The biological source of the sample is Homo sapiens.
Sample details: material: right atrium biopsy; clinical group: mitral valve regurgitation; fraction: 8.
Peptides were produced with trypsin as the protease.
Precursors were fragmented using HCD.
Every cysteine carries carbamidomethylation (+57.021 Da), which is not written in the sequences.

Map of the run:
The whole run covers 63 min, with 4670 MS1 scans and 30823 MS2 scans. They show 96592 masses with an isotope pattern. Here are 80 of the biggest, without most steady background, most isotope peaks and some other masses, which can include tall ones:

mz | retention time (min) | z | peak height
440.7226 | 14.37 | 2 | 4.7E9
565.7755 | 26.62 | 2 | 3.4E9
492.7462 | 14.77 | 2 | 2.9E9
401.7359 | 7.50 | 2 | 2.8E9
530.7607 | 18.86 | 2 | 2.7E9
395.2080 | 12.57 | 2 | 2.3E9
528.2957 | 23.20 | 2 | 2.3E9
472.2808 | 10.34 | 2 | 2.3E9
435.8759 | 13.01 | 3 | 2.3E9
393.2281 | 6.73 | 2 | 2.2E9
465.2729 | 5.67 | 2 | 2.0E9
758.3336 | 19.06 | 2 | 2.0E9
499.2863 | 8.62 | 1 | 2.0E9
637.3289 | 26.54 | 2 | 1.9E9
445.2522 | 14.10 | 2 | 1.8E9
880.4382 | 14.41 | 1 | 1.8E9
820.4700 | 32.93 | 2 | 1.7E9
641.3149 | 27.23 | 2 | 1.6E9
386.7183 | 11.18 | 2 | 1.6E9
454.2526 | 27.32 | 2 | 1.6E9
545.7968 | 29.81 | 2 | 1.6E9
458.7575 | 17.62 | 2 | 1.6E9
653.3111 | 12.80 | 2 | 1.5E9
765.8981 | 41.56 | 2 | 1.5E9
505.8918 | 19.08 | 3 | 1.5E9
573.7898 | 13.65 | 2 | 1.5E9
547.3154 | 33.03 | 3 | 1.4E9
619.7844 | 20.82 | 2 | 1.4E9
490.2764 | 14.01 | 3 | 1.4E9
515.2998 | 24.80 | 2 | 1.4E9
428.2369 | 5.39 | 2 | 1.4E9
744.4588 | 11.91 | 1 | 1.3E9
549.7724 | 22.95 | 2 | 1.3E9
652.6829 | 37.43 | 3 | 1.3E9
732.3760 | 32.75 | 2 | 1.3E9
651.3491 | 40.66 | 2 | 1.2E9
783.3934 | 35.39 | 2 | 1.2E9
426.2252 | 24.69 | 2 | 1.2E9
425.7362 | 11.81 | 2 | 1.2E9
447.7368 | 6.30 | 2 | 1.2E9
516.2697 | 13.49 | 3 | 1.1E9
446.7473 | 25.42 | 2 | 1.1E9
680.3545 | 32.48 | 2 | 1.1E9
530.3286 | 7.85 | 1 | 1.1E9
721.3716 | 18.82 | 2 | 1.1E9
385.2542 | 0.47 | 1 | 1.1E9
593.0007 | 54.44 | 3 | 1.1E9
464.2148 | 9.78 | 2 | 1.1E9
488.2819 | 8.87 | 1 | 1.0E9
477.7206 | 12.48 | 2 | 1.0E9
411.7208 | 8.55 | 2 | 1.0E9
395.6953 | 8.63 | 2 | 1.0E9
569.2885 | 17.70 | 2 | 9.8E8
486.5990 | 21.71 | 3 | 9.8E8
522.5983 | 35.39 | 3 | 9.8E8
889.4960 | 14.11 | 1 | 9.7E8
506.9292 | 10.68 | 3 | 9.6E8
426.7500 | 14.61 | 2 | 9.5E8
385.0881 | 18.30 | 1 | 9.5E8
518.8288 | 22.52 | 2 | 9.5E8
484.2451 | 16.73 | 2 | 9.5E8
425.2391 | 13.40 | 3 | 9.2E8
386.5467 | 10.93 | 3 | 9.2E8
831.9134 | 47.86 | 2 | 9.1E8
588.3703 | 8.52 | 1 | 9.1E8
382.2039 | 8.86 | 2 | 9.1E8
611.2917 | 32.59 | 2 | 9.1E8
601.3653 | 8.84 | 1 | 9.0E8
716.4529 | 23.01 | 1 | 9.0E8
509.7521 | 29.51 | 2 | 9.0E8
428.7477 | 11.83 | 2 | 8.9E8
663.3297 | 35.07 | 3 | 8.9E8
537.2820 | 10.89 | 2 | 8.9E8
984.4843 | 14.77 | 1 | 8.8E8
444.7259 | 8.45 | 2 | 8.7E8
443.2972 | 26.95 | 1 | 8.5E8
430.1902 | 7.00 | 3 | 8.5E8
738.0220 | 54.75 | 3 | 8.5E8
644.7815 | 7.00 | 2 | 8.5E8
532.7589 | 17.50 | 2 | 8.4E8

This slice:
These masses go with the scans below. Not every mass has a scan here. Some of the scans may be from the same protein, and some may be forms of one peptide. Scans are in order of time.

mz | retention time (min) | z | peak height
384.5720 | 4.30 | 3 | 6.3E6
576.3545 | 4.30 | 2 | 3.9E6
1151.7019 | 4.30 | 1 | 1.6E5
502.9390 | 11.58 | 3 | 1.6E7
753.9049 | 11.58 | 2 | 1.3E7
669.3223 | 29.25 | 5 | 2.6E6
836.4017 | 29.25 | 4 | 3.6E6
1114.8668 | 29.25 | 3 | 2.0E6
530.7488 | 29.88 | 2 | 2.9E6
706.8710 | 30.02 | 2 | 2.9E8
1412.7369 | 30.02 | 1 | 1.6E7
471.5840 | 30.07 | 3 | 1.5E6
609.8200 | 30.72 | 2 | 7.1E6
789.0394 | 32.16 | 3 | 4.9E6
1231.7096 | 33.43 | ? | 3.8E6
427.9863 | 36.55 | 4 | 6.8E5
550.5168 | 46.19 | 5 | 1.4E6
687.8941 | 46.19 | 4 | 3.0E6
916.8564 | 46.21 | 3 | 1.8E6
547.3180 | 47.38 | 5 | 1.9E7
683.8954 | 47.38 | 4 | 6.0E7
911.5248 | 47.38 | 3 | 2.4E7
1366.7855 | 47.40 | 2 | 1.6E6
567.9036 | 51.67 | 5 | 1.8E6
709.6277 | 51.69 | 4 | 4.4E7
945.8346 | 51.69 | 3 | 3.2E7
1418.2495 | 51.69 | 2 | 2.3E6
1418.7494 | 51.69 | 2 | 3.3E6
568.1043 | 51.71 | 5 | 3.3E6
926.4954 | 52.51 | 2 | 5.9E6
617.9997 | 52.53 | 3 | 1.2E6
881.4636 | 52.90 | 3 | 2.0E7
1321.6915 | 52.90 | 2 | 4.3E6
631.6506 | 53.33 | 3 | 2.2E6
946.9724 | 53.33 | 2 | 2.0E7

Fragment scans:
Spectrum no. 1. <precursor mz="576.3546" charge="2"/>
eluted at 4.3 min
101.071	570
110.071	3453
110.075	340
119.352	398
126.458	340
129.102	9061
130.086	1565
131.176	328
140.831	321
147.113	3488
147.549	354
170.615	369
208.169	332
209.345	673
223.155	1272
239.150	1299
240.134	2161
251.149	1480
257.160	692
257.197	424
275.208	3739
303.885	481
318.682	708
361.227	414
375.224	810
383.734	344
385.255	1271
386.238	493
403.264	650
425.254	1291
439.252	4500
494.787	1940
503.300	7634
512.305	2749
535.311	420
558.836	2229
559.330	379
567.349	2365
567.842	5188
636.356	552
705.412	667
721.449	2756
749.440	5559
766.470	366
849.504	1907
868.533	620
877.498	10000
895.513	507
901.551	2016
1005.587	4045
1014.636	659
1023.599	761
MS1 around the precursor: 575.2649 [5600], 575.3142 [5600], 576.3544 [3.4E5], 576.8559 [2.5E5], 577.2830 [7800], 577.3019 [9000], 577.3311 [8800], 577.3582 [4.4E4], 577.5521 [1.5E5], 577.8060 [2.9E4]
Top candidate: HLRQTIQKK
Estimated probability: 0.99
Matched peaks:
101.07 → immonium Q
110.07 → immonium H
129.10 → y1-H2O
130.09 → y1-NH3
147.11 → y1
223.16 → a2
251.15 → b2
257.16 → internal QK
257.20 → y2-H2O
275.21 → y2
318.68 → b5²⁺
375.22 → b6²⁺
385.26 → y3-H2O
386.24 → y3-NH3
403.26 → y3
439.25 → b7²⁺
494.79 → b8-NH3²⁺
503.30 → b8²⁺
535.31 → b4
567.35 → parent-H2O²⁺
567.84 → parent-NH3²⁺
636.36 → b5
721.45 → a6
749.44 → b6
849.50 → a7
877.50 → b7
901.55 → y7
1005.59 → b8
1014.64 → y8

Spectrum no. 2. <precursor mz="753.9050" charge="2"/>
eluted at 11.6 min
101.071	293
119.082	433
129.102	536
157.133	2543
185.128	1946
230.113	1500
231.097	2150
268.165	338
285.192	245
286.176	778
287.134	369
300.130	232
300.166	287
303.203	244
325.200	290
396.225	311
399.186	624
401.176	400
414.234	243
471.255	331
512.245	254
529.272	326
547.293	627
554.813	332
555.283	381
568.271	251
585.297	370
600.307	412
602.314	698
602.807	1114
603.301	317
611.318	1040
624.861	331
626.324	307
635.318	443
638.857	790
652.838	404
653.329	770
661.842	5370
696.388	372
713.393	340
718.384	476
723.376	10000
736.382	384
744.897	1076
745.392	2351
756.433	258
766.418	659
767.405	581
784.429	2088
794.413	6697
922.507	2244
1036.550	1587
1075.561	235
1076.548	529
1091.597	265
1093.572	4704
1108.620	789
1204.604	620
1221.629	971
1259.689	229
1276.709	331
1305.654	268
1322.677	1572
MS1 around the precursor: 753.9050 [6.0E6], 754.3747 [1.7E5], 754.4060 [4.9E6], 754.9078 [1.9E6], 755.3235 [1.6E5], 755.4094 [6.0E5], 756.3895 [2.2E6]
Top candidate: AITQGNKAPARPAPD
Estimated probability: 0.99
Matched peaks:
101.07 → immonium Q
157.13 → a2
185.13 → b2
230.11 → internal TQ
231.10 → y2
268.17 → b3-H2O
286.18 → b3
287.13 → internal TQG
300.13 → internal QGN
300.17 → internal GNK
396.23 → b4-H2O
399.19 → y4
401.18 → internal TQGN
414.23 → b4
471.26 → b5
547.29 → y11²⁺
554.81 → b11²⁺
555.28 → y5
568.27 → b6-NH3
585.30 → b6
602.31 → y12-H2O²⁺
602.81 → y12-NH3²⁺
611.32 → y12²⁺
626.32 → y6
638.86 → b13²⁺
652.84 → y13-H2O²⁺
653.33 → y13-NH3²⁺
661.84 → y13²⁺
713.39 → b7
718.38 → y14²⁺
723.38 → y7
744.90 → parent-H2O²⁺
745.39 → parent-NH3²⁺
756.43 → a8
766.42 → b8-H2O
767.41 → b8-NH3
784.43 → b8
794.41 → y8
922.51 → y9
1036.55 → y10
1075.56 → y11-H2O
1076.55 → y11-NH3
1091.60 → b11-NH3
1093.57 → y11
1108.62 → b11
1204.60 → y12-NH3
1221.63 → y12
1259.69 → b13-NH3
1276.71 → b13
1305.65 → y13-NH3
1322.68 → y13

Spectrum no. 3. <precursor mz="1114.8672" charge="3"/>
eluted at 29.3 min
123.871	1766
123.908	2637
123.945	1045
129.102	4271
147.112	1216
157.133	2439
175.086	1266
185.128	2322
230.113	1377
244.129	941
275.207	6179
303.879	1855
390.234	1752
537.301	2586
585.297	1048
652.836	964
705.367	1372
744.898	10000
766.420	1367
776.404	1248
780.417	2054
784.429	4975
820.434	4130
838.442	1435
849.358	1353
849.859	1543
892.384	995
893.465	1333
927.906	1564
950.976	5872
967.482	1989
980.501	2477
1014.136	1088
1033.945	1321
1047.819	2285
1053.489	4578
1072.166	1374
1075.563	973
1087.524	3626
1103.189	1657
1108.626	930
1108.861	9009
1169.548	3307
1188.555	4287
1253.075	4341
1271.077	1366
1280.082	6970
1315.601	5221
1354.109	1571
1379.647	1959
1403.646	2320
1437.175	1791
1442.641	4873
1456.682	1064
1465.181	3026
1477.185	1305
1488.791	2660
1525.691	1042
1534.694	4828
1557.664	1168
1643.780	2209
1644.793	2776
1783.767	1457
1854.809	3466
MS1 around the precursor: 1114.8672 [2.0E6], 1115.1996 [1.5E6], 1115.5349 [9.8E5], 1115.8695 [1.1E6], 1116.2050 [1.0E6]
Against scan 2, the neutral mass is about 1835.78 Da heavier. Recurring here: that scan's b2, b6, b8 and b11. Moved by the same mass, divided by the ion's charge: scan 2's y11²⁺ to 1465.18 (y27²⁺ here).
Top candidate: AITQGNKAPARPAPDAPEDTGDSDEW(ox)VFDKK
Estimated probability: 0.90
Matched peaks:
129.10 → y1-H2O
147.11 → y1
157.13 → a2
185.13 → b2
230.11 → internal TQ
244.13 → internal DK
275.21 → y2
390.23 → y3
537.30 → y4
585.30 → b6
744.90 → b15²⁺
766.42 → b8-H2O
780.42 → b16²⁺
784.43 → b8
820.43 → y6-H2O
838.44 → y6
892.38 → y15²⁺
893.47 → b18²⁺
927.91 → y16²⁺
950.98 → b19²⁺
967.48 → y7
1033.95 → y18²⁺
1053.49 → y29³⁺
1087.52 → b22²⁺
1108.63 → b11
1108.86 → parent-H2O³⁺
1169.55 → y9
1188.56 → b24²⁺
1253.08 → b25²⁺
1271.08 → y23-H2O²⁺
1280.08 → y23²⁺
1315.60 → y24²⁺
1354.11 → b26²⁺
1379.65 → y25²⁺
1403.65 → b27²⁺
1442.64 → y12
1465.18 → y27²⁺
1477.19 → b28²⁺
1488.79 → b15
1525.69 → b29-H2O²⁺
1534.69 → b29²⁺
1557.66 → y13
1783.77 → y15
1854.81 → y16

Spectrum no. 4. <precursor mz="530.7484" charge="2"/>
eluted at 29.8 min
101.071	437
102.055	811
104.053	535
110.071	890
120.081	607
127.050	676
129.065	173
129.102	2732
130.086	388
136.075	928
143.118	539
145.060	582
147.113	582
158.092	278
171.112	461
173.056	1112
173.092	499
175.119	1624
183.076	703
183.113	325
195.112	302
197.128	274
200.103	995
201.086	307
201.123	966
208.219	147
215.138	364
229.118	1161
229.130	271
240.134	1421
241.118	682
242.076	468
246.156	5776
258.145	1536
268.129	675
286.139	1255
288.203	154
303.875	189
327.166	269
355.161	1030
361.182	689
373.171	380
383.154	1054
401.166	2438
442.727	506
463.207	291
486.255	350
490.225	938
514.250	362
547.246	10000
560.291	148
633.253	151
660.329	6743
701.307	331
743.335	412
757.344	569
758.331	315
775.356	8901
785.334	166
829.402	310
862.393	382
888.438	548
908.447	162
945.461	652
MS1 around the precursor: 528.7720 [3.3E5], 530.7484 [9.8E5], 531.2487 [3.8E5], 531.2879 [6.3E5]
Top candidate: N(deam)GLDLGEDAR
Estimated probability: 0.99
Matched peaks:
102.06 → immonium E
143.12 → internal GL-CO
145.06 → a2
158.09 → y1-NH3
171.11 → internal GL
173.06 → b2
175.12 → y1
201.12 → internal LD-CO
229.12 → internal LD
229.13 → y2-NH3
246.16 → y2
258.15 → a3
268.13 → b3-H2O
286.14 → b3
361.18 → y3
373.17 → a4
383.15 → b4-H2O
401.17 → b4
486.26 → a5
490.23 → y4
514.25 → b5
547.25 → y5
660.33 → y6
757.34 → y7-H2O
758.33 → y7-NH3
775.36 → y7
888.44 → y8
945.46 → y9

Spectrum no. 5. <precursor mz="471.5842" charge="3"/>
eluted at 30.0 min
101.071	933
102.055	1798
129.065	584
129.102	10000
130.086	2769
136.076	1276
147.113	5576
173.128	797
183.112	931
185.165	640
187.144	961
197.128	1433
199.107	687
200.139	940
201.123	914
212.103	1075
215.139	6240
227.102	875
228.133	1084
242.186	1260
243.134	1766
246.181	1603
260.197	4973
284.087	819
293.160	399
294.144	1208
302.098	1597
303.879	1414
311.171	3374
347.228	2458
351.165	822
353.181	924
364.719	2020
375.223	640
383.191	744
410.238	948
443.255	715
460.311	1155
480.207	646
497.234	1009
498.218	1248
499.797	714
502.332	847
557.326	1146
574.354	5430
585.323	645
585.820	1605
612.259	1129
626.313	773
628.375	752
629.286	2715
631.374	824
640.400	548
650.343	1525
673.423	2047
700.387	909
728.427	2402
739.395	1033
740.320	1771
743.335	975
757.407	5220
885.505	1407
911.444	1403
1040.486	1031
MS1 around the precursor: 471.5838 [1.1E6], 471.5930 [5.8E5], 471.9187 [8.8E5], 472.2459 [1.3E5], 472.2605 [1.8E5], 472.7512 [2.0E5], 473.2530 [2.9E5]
Top candidate: NPVGEDQVNLTVK
Estimated probability: 0.99
Matched peaks:
101.07 → immonium Q
102.06 → immonium E
129.10 → y1-H2O
130.09 → y1-NH3
147.11 → y1
212.10 → b2
246.18 → y2
284.09 → internal GED-H2O
293.16 → b3-H2O
294.14 → b3-NH3
302.10 → internal GED
311.17 → b3
347.23 → y3
351.17 → b4-NH3
383.19 → internal PVGE
460.31 → y4
480.21 → b5-NH3
497.23 → b5
498.22 → internal PVGED
557.33 → y5-NH3
574.35 → y5
612.26 → b6
673.42 → y6
740.32 → b7

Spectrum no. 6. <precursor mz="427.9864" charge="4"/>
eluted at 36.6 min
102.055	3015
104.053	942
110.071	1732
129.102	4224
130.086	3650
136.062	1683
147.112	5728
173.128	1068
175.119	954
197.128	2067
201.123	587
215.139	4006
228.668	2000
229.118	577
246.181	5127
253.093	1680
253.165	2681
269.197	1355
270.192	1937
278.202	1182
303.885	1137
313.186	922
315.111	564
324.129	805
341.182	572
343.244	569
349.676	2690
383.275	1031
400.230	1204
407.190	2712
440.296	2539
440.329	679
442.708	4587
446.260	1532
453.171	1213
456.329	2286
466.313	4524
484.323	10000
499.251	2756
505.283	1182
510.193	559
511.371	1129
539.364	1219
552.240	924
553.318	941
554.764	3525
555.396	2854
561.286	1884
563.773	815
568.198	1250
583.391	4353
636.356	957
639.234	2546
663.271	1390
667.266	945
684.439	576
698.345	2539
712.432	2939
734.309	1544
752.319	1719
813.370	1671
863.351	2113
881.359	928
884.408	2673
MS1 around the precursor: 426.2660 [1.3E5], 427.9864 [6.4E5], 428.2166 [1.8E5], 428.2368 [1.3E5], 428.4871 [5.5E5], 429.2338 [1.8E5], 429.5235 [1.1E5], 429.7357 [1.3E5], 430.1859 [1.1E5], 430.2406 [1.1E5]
Top candidate: IRLTVELADHDAEVK
Estimated probability: 0.99
Matched peaks:
102.06 → immonium E
110.07 → immonium H
129.10 → y1-H2O
130.09 → y1-NH3
147.11 → y1
173.13 → internal TV-CO
197.13 → internal LT-H2O
201.12 → internal TV
215.14 → internal LT
229.12 → internal VE
246.18 → y2
253.09 → internal DH
253.17 → b2-NH3
270.19 → b2
324.13 → internal ADH
349.68 → y6²⁺
383.28 → b3
407.19 → y7²⁺
442.71 → y8²⁺
446.26 → y4
453.17 → internal HDAE
456.33 → a4
466.31 → b4-H2O
484.32 → b4
499.25 → y9²⁺
554.76 → y10-H2O²⁺
555.40 → a5
561.29 → y5
563.77 → y10²⁺
583.39 → b5
684.44 → a6
698.35 → y6
712.43 → b6
813.37 → y7
884.41 → y8

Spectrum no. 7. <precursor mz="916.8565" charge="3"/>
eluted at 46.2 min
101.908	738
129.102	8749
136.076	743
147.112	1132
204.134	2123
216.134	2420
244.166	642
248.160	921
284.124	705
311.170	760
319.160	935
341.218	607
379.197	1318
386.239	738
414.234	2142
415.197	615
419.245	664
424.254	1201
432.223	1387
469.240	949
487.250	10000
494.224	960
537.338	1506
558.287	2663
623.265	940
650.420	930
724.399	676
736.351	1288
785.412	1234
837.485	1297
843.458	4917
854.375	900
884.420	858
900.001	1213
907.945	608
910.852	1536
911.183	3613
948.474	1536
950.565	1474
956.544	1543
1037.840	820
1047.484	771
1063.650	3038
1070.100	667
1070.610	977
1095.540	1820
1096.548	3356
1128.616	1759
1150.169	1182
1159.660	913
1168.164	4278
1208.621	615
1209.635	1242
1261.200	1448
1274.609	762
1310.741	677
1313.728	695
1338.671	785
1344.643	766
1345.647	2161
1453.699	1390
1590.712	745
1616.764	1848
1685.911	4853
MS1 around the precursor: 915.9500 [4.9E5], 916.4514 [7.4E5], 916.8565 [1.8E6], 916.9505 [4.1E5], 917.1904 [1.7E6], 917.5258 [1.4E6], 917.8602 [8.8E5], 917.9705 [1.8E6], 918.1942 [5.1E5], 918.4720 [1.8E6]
Top candidate: KVGEPVNLLIPFQGKPRPQVTW(ox)TK
Estimated probability: 0.85
Matched peaks:
129.10 → y1-H2O
147.11 → y1
248.16 → y2
284.12 → internal GEP
311.17 → internal PVN
341.22 → internal NLL
386.24 → a4
414.23 → b4
419.25 → b8²⁺
424.25 → internal PVNL
432.22 → y3-H2O
537.34 → internal PVNLL
650.42 → internal PVNLLI
724.40 → b7
837.49 → b8
843.46 → y14²⁺
900.00 → y15²⁺
910.85 → parent-H2O³⁺
911.18 → parent-NH3³⁺
950.57 → b9
956.54 → y16²⁺
1063.65 → b10
1070.10 → y18²⁺
1070.61 → y18²⁺ 13C
1128.62 → y9
1150.17 → b21²⁺
1159.66 → y20-NH3²⁺
1168.16 → y20²⁺
1261.20 → y22²⁺
1310.74 → y23²⁺
1313.73 → y11
1685.91 → y14

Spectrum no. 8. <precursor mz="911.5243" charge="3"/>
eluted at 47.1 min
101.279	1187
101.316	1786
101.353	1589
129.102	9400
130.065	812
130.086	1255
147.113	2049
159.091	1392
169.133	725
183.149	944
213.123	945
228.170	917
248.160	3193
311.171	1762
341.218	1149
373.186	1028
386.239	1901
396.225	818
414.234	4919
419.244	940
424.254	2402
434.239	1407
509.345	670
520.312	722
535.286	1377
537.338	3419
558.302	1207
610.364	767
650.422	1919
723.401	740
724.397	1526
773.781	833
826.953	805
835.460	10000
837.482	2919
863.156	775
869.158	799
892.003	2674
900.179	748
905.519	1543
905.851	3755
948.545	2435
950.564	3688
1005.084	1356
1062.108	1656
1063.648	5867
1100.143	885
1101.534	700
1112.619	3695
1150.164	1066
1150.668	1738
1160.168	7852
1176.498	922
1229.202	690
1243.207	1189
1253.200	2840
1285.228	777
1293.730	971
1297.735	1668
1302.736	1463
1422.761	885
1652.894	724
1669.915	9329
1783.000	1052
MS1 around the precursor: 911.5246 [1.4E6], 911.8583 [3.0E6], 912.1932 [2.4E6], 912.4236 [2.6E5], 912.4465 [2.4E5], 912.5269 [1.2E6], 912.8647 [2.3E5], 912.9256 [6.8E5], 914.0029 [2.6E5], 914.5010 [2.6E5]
Compared with scan 7, the neutral mass is about 16.00 Da lighter. Recurring here: that scan's b7, b8, b8²⁺, b9, b10, b21²⁺, y1 and y2. Moved by the same mass, divided by the ion's charge: that scan's y9 to 1112.62, y11 to 1297.74, y14 to 1669.92, y14²⁺ to 835.46, y15²⁺ to 892.00.
Top candidate: KVGEPVNLLIPFQGKPRPQVTWTK
Estimated probability: 0.99
Matched peaks:
129.10 → y1-H2O
130.09 → y1-NH3
147.11 → y1
159.09 → immonium W
228.17 → b2
248.16 → y2
311.17 → internal PVN
341.22 → internal NLL
373.19 → internal PFQ
386.24 → a4
396.23 → b4-H2O
414.23 → b4
419.24 → b8²⁺
424.25 → internal PVNL
434.24 → y3
535.29 → y4
537.34 → internal PVNLL
558.30 → internal PFQGK
650.42 → internal PVNLLI
724.40 → b7
826.95 → y14-NH3²⁺
835.46 → y14²⁺
837.48 → b8
892.00 → y15²⁺
905.52 → parent-H2O³⁺
905.85 → parent-NH3³⁺
948.55 → y16²⁺
950.56 → b9
1005.08 → y17²⁺
1062.11 → y18²⁺
1063.65 → b10
1112.62 → y9
1150.16 → b21²⁺
1150.67 → b21²⁺ 13C
1160.17 → y20²⁺
1243.21 → b22²⁺
1253.20 → y22²⁺
1293.73 → b23²⁺
1297.74 → y11
1302.74 → y23²⁺
1652.89 → y14-NH3
1669.92 → y14
1783.00 → y15

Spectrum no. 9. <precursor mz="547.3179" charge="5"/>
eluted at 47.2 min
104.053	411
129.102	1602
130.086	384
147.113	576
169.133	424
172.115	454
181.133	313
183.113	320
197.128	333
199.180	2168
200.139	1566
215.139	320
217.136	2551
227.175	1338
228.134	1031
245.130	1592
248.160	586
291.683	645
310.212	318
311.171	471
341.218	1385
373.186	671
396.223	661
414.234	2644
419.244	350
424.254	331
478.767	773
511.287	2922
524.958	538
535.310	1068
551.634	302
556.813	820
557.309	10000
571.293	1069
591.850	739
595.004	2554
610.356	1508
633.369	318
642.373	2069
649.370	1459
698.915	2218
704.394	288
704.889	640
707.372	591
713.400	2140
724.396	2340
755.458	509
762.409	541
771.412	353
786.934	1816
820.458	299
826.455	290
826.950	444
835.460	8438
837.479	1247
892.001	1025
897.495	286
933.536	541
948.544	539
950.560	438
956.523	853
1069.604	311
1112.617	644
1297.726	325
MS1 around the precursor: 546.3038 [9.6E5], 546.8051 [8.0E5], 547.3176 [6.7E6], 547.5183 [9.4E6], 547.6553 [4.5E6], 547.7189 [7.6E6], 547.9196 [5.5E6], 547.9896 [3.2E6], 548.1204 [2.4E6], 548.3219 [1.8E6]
The same neutral mass as scan 8, in a different charge state and at about the same time. Shared peaks include scan 8's b9, y1, y2, y9, y11, y14²⁺, y15²⁺ and y16²⁺.
Top candidate: KVGEPVNLLIPFQGKPRPQVTWTK
Estimated probability: 0.99
Matched peaks:
129.10 → y1-H2O
130.09 → y1-NH3
147.11 → y1
169.13 → internal PV-CO
197.13 → internal PV
199.18 → internal LL-CO
200.14 → internal NL-CO
227.18 → internal LL
228.13 → internal NL
248.16 → y2
311.17 → internal PVN
341.22 → internal NLL
373.19 → internal PFQ
396.22 → b4-H2O
414.23 → b4
419.24 → b8²⁺
424.25 → internal PVNL
511.29 → b5
524.96 → y13³⁺
556.81 → y9²⁺
557.31 → y14³⁺
595.00 → y15³⁺
610.36 → b6
649.37 → y11²⁺
704.39 → y12-H2O²⁺
704.89 → y12-NH3²⁺
707.37 → b7-NH3
713.40 → y12²⁺
724.40 → b7
762.41 → y6
786.93 → y13²⁺
820.46 → b8-NH3
826.46 → y14-H2O²⁺
826.95 → y14-NH3²⁺
835.46 → y14²⁺
837.48 → b8
892.00 → y15²⁺
933.54 → b9-NH3
948.54 → y16²⁺
950.56 → b9
1112.62 → y9
1297.73 → y11

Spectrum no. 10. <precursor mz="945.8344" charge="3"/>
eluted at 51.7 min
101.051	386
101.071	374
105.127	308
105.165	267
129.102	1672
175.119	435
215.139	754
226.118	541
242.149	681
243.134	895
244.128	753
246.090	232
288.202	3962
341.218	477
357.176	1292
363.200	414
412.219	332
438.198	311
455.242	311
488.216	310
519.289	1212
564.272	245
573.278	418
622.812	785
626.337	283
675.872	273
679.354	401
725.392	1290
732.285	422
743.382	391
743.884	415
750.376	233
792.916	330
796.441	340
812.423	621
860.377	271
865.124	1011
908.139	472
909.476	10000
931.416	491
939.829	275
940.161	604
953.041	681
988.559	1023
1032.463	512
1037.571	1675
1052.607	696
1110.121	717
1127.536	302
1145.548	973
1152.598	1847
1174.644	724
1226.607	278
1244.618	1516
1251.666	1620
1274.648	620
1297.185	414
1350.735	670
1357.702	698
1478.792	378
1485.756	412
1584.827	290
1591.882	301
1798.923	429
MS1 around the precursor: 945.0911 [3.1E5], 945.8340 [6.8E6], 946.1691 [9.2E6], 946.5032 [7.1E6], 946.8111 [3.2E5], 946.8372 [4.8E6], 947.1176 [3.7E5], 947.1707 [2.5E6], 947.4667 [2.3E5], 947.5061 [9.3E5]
Top candidate: IENMEDKATLVLQVVDKPSPPQDLR
Estimated probability: 0.99
Matched peaks:
101.07 → immonium Q
175.12 → y1
215.14 → a2
226.12 → internal PQ
242.15 → internal LQ
243.13 → b2
244.13 → internal DK
246.09 → internal NM
288.20 → y2
341.22 → internal VLQ
357.18 → b3
363.20 → y6²⁺
438.20 → internal PPQD
455.24 → y8²⁺
488.22 → b4
519.29 → y9²⁺
564.27 → b10-H2O²⁺
573.28 → b10²⁺
622.81 → b11²⁺
626.34 → y11²⁺
675.87 → y12²⁺
679.35 → b12²⁺
725.39 → y6
732.29 → b6
743.38 → b13²⁺
743.88 → b13²⁺ 13C
792.92 → b14²⁺
796.44 → y14²⁺
812.42 → y7
860.38 → b7
865.12 → y23³⁺
908.14 → y24³⁺
909.48 → y8
931.42 → b8
939.83 → parent-H2O³⁺
940.16 → parent-NH3³⁺
953.04 → y17²⁺
988.56 → y18²⁺
1032.46 → b9
1037.57 → y9
1052.61 → y19²⁺
1110.12 → y20²⁺
1127.54 → b10-H2O
1145.55 → b10
1152.60 → y10
1174.64 → y21²⁺
1226.61 → b11-H2O
1244.62 → b11
1251.67 → y11
1274.65 → b23²⁺
1297.19 → y23²⁺
1350.74 → y12
1357.70 → b12
1478.79 → y13
1485.76 → b13
1584.83 → b14
1591.88 → y14
1798.92 → b16

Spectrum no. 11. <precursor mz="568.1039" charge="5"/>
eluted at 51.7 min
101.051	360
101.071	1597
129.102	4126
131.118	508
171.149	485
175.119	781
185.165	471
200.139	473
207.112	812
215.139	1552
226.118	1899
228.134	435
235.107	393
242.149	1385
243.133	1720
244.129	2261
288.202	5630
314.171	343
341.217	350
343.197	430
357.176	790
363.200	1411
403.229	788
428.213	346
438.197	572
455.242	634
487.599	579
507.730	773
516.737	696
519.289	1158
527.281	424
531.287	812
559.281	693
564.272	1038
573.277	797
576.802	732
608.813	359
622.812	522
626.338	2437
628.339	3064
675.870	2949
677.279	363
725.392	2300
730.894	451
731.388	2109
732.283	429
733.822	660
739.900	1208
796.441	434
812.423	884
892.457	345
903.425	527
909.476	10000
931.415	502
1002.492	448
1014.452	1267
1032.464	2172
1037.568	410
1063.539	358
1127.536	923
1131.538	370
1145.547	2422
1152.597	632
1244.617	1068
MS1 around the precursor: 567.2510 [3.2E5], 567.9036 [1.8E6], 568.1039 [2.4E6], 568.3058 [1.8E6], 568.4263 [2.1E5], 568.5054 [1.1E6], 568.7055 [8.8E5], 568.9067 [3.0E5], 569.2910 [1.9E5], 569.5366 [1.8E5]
Top candidate: IENMEDKATLVLQVVDKPSPPQDLR selected as M+1
Estimated probability: 0.99
Matched peaks:
101.07 → immonium Q
175.12 → y1
200.14 → internal KA
215.14 → a2
226.12 → internal PQ
228.13 → internal QV
242.15 → internal LQ
243.13 → b2
244.13 → internal DK
288.20 → y2
314.17 → internal VVD
341.22 → internal VLQ
343.20 → internal VDK
357.18 → b3
363.20 → y6²⁺
403.23 → y3
428.21 → internal DKPS
438.20 → internal PPQD
455.24 → y8²⁺
507.73 → b9-H2O²⁺
516.74 → b9²⁺
519.29 → y9²⁺
531.29 → y4
564.27 → b10-H2O²⁺
573.28 → b10²⁺
576.80 → y10²⁺
622.81 → b11²⁺
626.34 → y11²⁺
628.34 → y5
675.87 → y12²⁺
725.39 → y6
730.89 → y13-H2O²⁺
731.39 → y13-NH3²⁺
732.28 → b6
739.90 → y13²⁺
796.44 → y14²⁺
812.42 → y7
892.46 → y8-NH3
903.43 → a8
909.48 → y8
931.42 → b8
1014.45 → b9-H2O
1032.46 → b9
1037.57 → y9
1127.54 → b10-H2O
1145.55 → b10
1152.60 → y10
1244.62 → b11

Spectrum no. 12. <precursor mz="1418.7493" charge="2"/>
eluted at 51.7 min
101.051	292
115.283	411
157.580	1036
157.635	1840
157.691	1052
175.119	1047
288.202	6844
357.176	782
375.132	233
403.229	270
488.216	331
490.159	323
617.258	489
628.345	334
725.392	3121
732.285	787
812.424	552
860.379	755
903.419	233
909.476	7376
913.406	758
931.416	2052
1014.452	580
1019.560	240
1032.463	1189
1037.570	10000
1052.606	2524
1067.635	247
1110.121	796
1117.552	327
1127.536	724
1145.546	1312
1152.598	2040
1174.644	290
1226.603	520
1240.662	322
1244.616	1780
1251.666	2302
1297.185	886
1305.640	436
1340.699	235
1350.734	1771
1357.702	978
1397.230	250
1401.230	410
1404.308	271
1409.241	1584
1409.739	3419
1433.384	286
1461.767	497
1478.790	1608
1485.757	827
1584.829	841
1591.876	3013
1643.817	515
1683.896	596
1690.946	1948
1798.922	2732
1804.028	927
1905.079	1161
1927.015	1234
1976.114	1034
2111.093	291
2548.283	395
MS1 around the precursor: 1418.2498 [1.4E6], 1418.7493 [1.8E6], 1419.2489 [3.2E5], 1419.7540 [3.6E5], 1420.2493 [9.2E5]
Top candidate: IENMEDKATLVLQVVDKPSPPQDLR selected as M+1
Estimated probability: 0.99
Matched peaks:
175.12 → y1
288.20 → y2
357.18 → b3
375.13 → internal ENM
403.23 → y3
488.22 → b4
490.16 → internal NMED
617.26 → b5
628.35 → y5
725.39 → y6
732.29 → b6
812.42 → y7
860.38 → b7
903.42 → a8
909.48 → y8
913.41 → b8-H2O
931.42 → b8
1014.45 → b9-H2O
1019.56 → y9-H2O
1032.46 → b9
1037.57 → y9
1052.61 → y19²⁺
1110.12 → y20²⁺
1117.55 → a10
1127.54 → b10-H2O
1145.55 → b10
1152.60 → y10
1174.64 → y21²⁺
1226.60 → b11-H2O
1244.62 → b11
1251.67 → y11
1297.19 → y23²⁺
1350.73 → y12
1357.70 → b12
1409.24 → parent-H2O²⁺
1409.74 → parent-NH3²⁺
1461.77 → y13-NH3
1478.79 → y13
1485.76 → b13
1584.83 → b14
1591.88 → y14
1683.90 → b15
1690.95 → y15
1798.92 → b16
1804.03 → y16
1905.08 → y17
1927.02 → b17
1976.11 → y18
2111.09 → b19
2548.28 → b23

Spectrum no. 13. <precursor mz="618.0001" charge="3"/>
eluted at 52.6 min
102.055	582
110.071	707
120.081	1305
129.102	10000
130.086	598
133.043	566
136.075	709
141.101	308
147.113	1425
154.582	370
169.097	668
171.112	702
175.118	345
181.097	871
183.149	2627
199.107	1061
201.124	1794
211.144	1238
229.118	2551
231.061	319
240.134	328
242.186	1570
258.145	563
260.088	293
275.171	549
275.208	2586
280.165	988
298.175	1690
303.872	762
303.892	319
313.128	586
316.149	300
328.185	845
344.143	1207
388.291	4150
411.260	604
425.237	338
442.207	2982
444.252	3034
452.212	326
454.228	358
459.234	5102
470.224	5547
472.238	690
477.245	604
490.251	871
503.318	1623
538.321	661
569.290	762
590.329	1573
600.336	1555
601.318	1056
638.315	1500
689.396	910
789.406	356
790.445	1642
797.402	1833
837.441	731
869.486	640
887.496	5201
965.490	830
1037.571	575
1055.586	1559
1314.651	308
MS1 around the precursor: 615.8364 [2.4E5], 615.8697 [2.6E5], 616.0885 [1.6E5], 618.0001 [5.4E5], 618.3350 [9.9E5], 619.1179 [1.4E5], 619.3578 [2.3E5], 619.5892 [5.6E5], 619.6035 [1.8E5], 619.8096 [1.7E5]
Top candidate: LDVPISGDPAPTVIW(ox)QK
Estimated probability: 0.90
Matched peaks:
129.10 → y1-H2O
130.09 → y1-NH3
147.11 → y1
201.12 → a2
229.12 → b2
258.15 → y2-NH3
260.09 → internal SGD
275.17 → y2
280.17 → internal PIS-H2O
298.18 → internal PIS
328.19 → b3
411.26 → internal PTVI
425.24 → b4
444.25 → y7²⁺
459.23 → y3-H2O
470.22 → internal PISGD
477.25 → y3
538.32 → b5
590.33 → y4
689.40 → y5
790.45 → y6
797.40 → b8
869.49 → y7-H2O
887.50 → y7
965.49 → b10
1037.57 → y9-H2O
1055.59 → y9

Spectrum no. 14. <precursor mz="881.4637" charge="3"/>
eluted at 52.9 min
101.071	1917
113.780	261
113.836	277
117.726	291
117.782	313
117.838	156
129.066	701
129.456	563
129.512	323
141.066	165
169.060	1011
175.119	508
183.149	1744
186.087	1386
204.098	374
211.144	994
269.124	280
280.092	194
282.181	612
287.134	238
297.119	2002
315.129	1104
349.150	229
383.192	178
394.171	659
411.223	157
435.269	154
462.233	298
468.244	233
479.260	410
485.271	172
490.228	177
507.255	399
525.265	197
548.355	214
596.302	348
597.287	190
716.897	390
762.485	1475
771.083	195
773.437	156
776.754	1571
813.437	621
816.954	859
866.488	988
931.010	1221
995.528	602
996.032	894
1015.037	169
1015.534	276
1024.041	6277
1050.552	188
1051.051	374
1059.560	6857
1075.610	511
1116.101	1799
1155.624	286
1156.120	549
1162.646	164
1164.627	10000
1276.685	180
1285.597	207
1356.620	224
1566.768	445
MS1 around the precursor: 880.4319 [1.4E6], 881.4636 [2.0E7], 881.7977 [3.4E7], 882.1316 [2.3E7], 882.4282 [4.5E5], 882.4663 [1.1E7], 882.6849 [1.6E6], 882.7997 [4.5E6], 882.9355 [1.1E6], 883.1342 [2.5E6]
Top candidate: EGQPLAGEEVSIRNSPTDTILFIR
Estimated probability: 0.99
Matched peaks:
101.07 → immonium Q
129.07 → internal AG
169.06 → b2-H2O
175.12 → y1
183.15 → internal PL-CO
186.09 → internal GQ
211.14 → internal PL
282.18 → internal PLA
287.13 → a3
297.12 → b3-H2O
315.13 → b3
394.17 → b4-H2O
435.27 → y3
468.24 → internal PLAGE
507.26 → b5-H2O
525.27 → b5
548.36 → y4
596.30 → b6
597.29 → internal PLAGEE
716.90 → y12²⁺
762.49 → y6
773.44 → y13²⁺
776.75 → y21³⁺
816.95 → y14²⁺
866.49 → y15²⁺
931.01 → y16²⁺
995.53 → y17²⁺
996.03 → y17²⁺ 13C
1015.04 → y18-H2O²⁺
1015.53 → y18-NH3²⁺
1024.04 → y18²⁺
1050.55 → y19-H2O²⁺
1051.05 → y19-NH3²⁺
1059.56 → y19²⁺
1075.61 → y9
1116.10 → y20²⁺
1155.62 → y21-H2O²⁺
1156.12 → y21-NH3²⁺
1162.65 → y10
1164.63 → y21²⁺
1276.69 → y11

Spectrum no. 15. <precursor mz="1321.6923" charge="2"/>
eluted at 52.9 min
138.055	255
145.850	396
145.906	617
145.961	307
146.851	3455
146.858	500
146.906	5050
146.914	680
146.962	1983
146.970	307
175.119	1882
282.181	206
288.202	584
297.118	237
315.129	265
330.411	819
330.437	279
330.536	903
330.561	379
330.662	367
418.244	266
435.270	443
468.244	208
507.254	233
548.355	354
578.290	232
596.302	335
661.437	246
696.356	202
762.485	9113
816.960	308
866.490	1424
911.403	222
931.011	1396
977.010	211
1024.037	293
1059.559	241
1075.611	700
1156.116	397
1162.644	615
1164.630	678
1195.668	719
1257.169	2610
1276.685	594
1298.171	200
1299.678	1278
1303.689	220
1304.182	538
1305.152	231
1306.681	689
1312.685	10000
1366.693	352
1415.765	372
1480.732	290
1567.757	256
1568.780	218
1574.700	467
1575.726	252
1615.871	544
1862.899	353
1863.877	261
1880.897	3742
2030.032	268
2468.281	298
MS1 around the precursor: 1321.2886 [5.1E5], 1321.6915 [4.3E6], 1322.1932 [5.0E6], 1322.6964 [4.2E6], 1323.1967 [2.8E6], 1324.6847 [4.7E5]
The same neutral mass as scan 14, at another charge and at about the same time. Recurring here: that scan's y10, y11, y14²⁺, y15²⁺, y16²⁺, y18²⁺, y19²⁺ and y21²⁺.
Top candidate: EGQPLAGEEVSIRNSPTDTILFIR
Estimated probability: 0.99
Matched peaks:
175.12 → y1
282.18 → internal PLA
288.20 → y2
297.12 → b3-H2O
315.13 → b3
418.24 → y3-NH3
435.27 → y3
468.24 → internal PLAGE
507.25 → b5-H2O
548.36 → y4
578.29 → b6-H2O
596.30 → b6
661.44 → y5
762.49 → y6
816.96 → y14²⁺
866.49 → y15²⁺
911.40 → b9
931.01 → y16²⁺
1024.04 → y18²⁺
1059.56 → y19²⁺
1075.61 → y9
1156.12 → y21-NH3²⁺
1162.64 → y10
1164.63 → y21²⁺
1257.17 → y23²⁺
1276.69 → y11
1312.69 → parent-H2O²⁺
1366.69 → b13
1415.77 → y12-NH3
1480.73 → b14
1567.76 → b15
1615.87 → y14-NH3
1862.90 → b18-H2O
1863.88 → b18-NH3
1880.90 → b18
2468.28 → b23

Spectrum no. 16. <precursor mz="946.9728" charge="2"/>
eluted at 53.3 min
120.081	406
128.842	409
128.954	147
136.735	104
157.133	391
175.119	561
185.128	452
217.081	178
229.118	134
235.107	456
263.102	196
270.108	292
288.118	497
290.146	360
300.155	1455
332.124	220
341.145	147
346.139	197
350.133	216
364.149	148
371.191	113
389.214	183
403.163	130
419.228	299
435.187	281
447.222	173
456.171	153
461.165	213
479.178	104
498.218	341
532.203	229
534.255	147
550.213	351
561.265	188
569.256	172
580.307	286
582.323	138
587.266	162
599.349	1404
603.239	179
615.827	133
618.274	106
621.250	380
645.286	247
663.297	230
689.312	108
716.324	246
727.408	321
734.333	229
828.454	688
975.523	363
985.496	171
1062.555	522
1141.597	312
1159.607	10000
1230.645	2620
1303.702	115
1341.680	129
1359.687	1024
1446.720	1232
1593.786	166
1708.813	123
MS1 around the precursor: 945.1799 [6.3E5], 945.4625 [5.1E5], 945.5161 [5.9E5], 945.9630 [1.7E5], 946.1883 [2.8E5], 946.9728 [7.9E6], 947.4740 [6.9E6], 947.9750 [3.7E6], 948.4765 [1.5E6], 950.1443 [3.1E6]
Top candidate: ALDFSEAPSFTQPLVN(deam)R
Estimated probability: 0.99
Matched peaks:
120.08 → immonium F
157.13 → a2
175.12 → y1
185.13 → b2
217.08 → internal SE
229.12 → internal LD
235.11 → internal FS
263.10 → internal DF
270.11 → internal SEA-H2O
288.12 → internal SEA
290.15 → y2
300.16 → b3
332.12 → internal DFS-H2O
346.14 → internal FSE-H2O
350.13 → internal DFS
364.15 → internal FSE
389.21 → y3
419.23 → a4
435.19 → internal FSEA
447.22 → b4
479.18 → internal DFSE
534.26 → b5
561.27 → internal PSFTQ
580.31 → y10²⁺
582.32 → y5-NH3
599.35 → y5
615.83 → y11²⁺
645.29 → b6-H2O
663.30 → b6
716.32 → b7-H2O
727.41 → y6
734.33 → b7
828.45 → y7
975.52 → y8
1062.56 → y9
1141.60 → y10-H2O
1159.61 → y10
1230.65 → y11
1341.68 → y12-H2O
1359.69 → y12
1446.72 → y13
1593.79 → y14
1708.81 → y15

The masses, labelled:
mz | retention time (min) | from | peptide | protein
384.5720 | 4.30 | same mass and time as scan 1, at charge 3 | HLRQTIQKK | MYBPC3
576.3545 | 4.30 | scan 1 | HLRQTIQKK | MYBPC3
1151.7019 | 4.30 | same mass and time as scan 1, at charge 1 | HLRQTIQKK | MYBPC3
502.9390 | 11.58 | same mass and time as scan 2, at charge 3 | AITQGNKAPARPAPD | MYBPC3
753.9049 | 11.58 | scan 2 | AITQGNKAPARPAPD | MYBPC3
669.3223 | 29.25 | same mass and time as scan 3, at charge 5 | AITQGNKAPARPAPDAPEDTGDSDEW(ox)VFDKK | MYBPC3
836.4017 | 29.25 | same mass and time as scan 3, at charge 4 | AITQGNKAPARPAPDAPEDTGDSDEW(ox)VFDKK | MYBPC3
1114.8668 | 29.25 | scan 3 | AITQGNKAPARPAPDAPEDTGDSDEW(ox)VFDKK | MYBPC3
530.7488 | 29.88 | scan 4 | N(deam)GLDLGEDAR | MYBPC3
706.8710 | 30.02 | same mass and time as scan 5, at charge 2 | NPVGEDQVNLTVK | MYBPC3
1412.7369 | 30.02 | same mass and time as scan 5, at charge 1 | NPVGEDQVNLTVK | MYBPC3
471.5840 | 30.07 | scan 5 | NPVGEDQVNLTVK | MYBPC3
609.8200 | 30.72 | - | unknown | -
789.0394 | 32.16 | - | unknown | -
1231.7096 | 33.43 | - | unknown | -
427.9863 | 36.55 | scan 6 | IRLTVELADHDAEVK | MYBPC3
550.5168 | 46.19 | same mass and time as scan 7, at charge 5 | KVGEPVNLLIPFQGKPRPQVTW(ox)TK | MYBPC3
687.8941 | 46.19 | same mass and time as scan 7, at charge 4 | KVGEPVNLLIPFQGKPRPQVTW(ox)TK | MYBPC3
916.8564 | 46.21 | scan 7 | KVGEPVNLLIPFQGKPRPQVTW(ox)TK | MYBPC3
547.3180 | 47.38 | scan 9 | KVGEPVNLLIPFQGKPRPQVTWTK | MYBPC3
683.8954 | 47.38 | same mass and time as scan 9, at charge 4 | KVGEPVNLLIPFQGKPRPQVTWTK | MYBPC3
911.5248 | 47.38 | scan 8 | KVGEPVNLLIPFQGKPRPQVTWTK | MYBPC3
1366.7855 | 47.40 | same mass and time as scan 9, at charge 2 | KVGEPVNLLIPFQGKPRPQVTWTK | MYBPC3
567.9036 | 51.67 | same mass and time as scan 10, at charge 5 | IENMEDKATLVLQVVDKPSPPQDLR | MYBPC3
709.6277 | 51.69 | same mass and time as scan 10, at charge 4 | IENMEDKATLVLQVVDKPSPPQDLR | MYBPC3
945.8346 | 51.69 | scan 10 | IENMEDKATLVLQVVDKPSPPQDLR | MYBPC3
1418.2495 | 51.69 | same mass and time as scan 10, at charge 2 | IENMEDKATLVLQVVDKPSPPQDLR | MYBPC3
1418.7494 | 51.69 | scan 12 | IENMEDKATLVLQVVDKPSPPQDLR selected as M+1 | MYBPC3
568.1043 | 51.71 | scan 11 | IENMEDKATLVLQVVDKPSPPQDLR selected as M+1 | MYBPC3
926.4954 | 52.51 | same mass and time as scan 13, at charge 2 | LDVPISGDPAPTVIW(ox)QK | MYBPC3
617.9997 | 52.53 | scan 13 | LDVPISGDPAPTVIW(ox)QK | MYBPC3
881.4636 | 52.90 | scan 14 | EGQPLAGEEVSIRNSPTDTILFIR | MYBPC3
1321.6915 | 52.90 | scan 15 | EGQPLAGEEVSIRNSPTDTILFIR | MYBPC3
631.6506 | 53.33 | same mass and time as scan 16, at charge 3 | ALDFSEAPSFTQPLVN(deam)R | MYBPC3
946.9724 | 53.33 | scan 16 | ALDFSEAPSFTQPLVN(deam)R | MYBPC3

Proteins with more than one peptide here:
- Scans 1, 2, 3, 4, 5, 6, 7, 8, 9, 10, 11, 12, 13, 14, 15 and 16: 11 peptides of Myosin-binding protein C, cardiac-type (MYBPC3, Q14896). These scans cover residues 381-395, 669-716, 755-767, 978-1033, 1049-1073, 1174-1190 and 1217-1226 of its 1274 residues.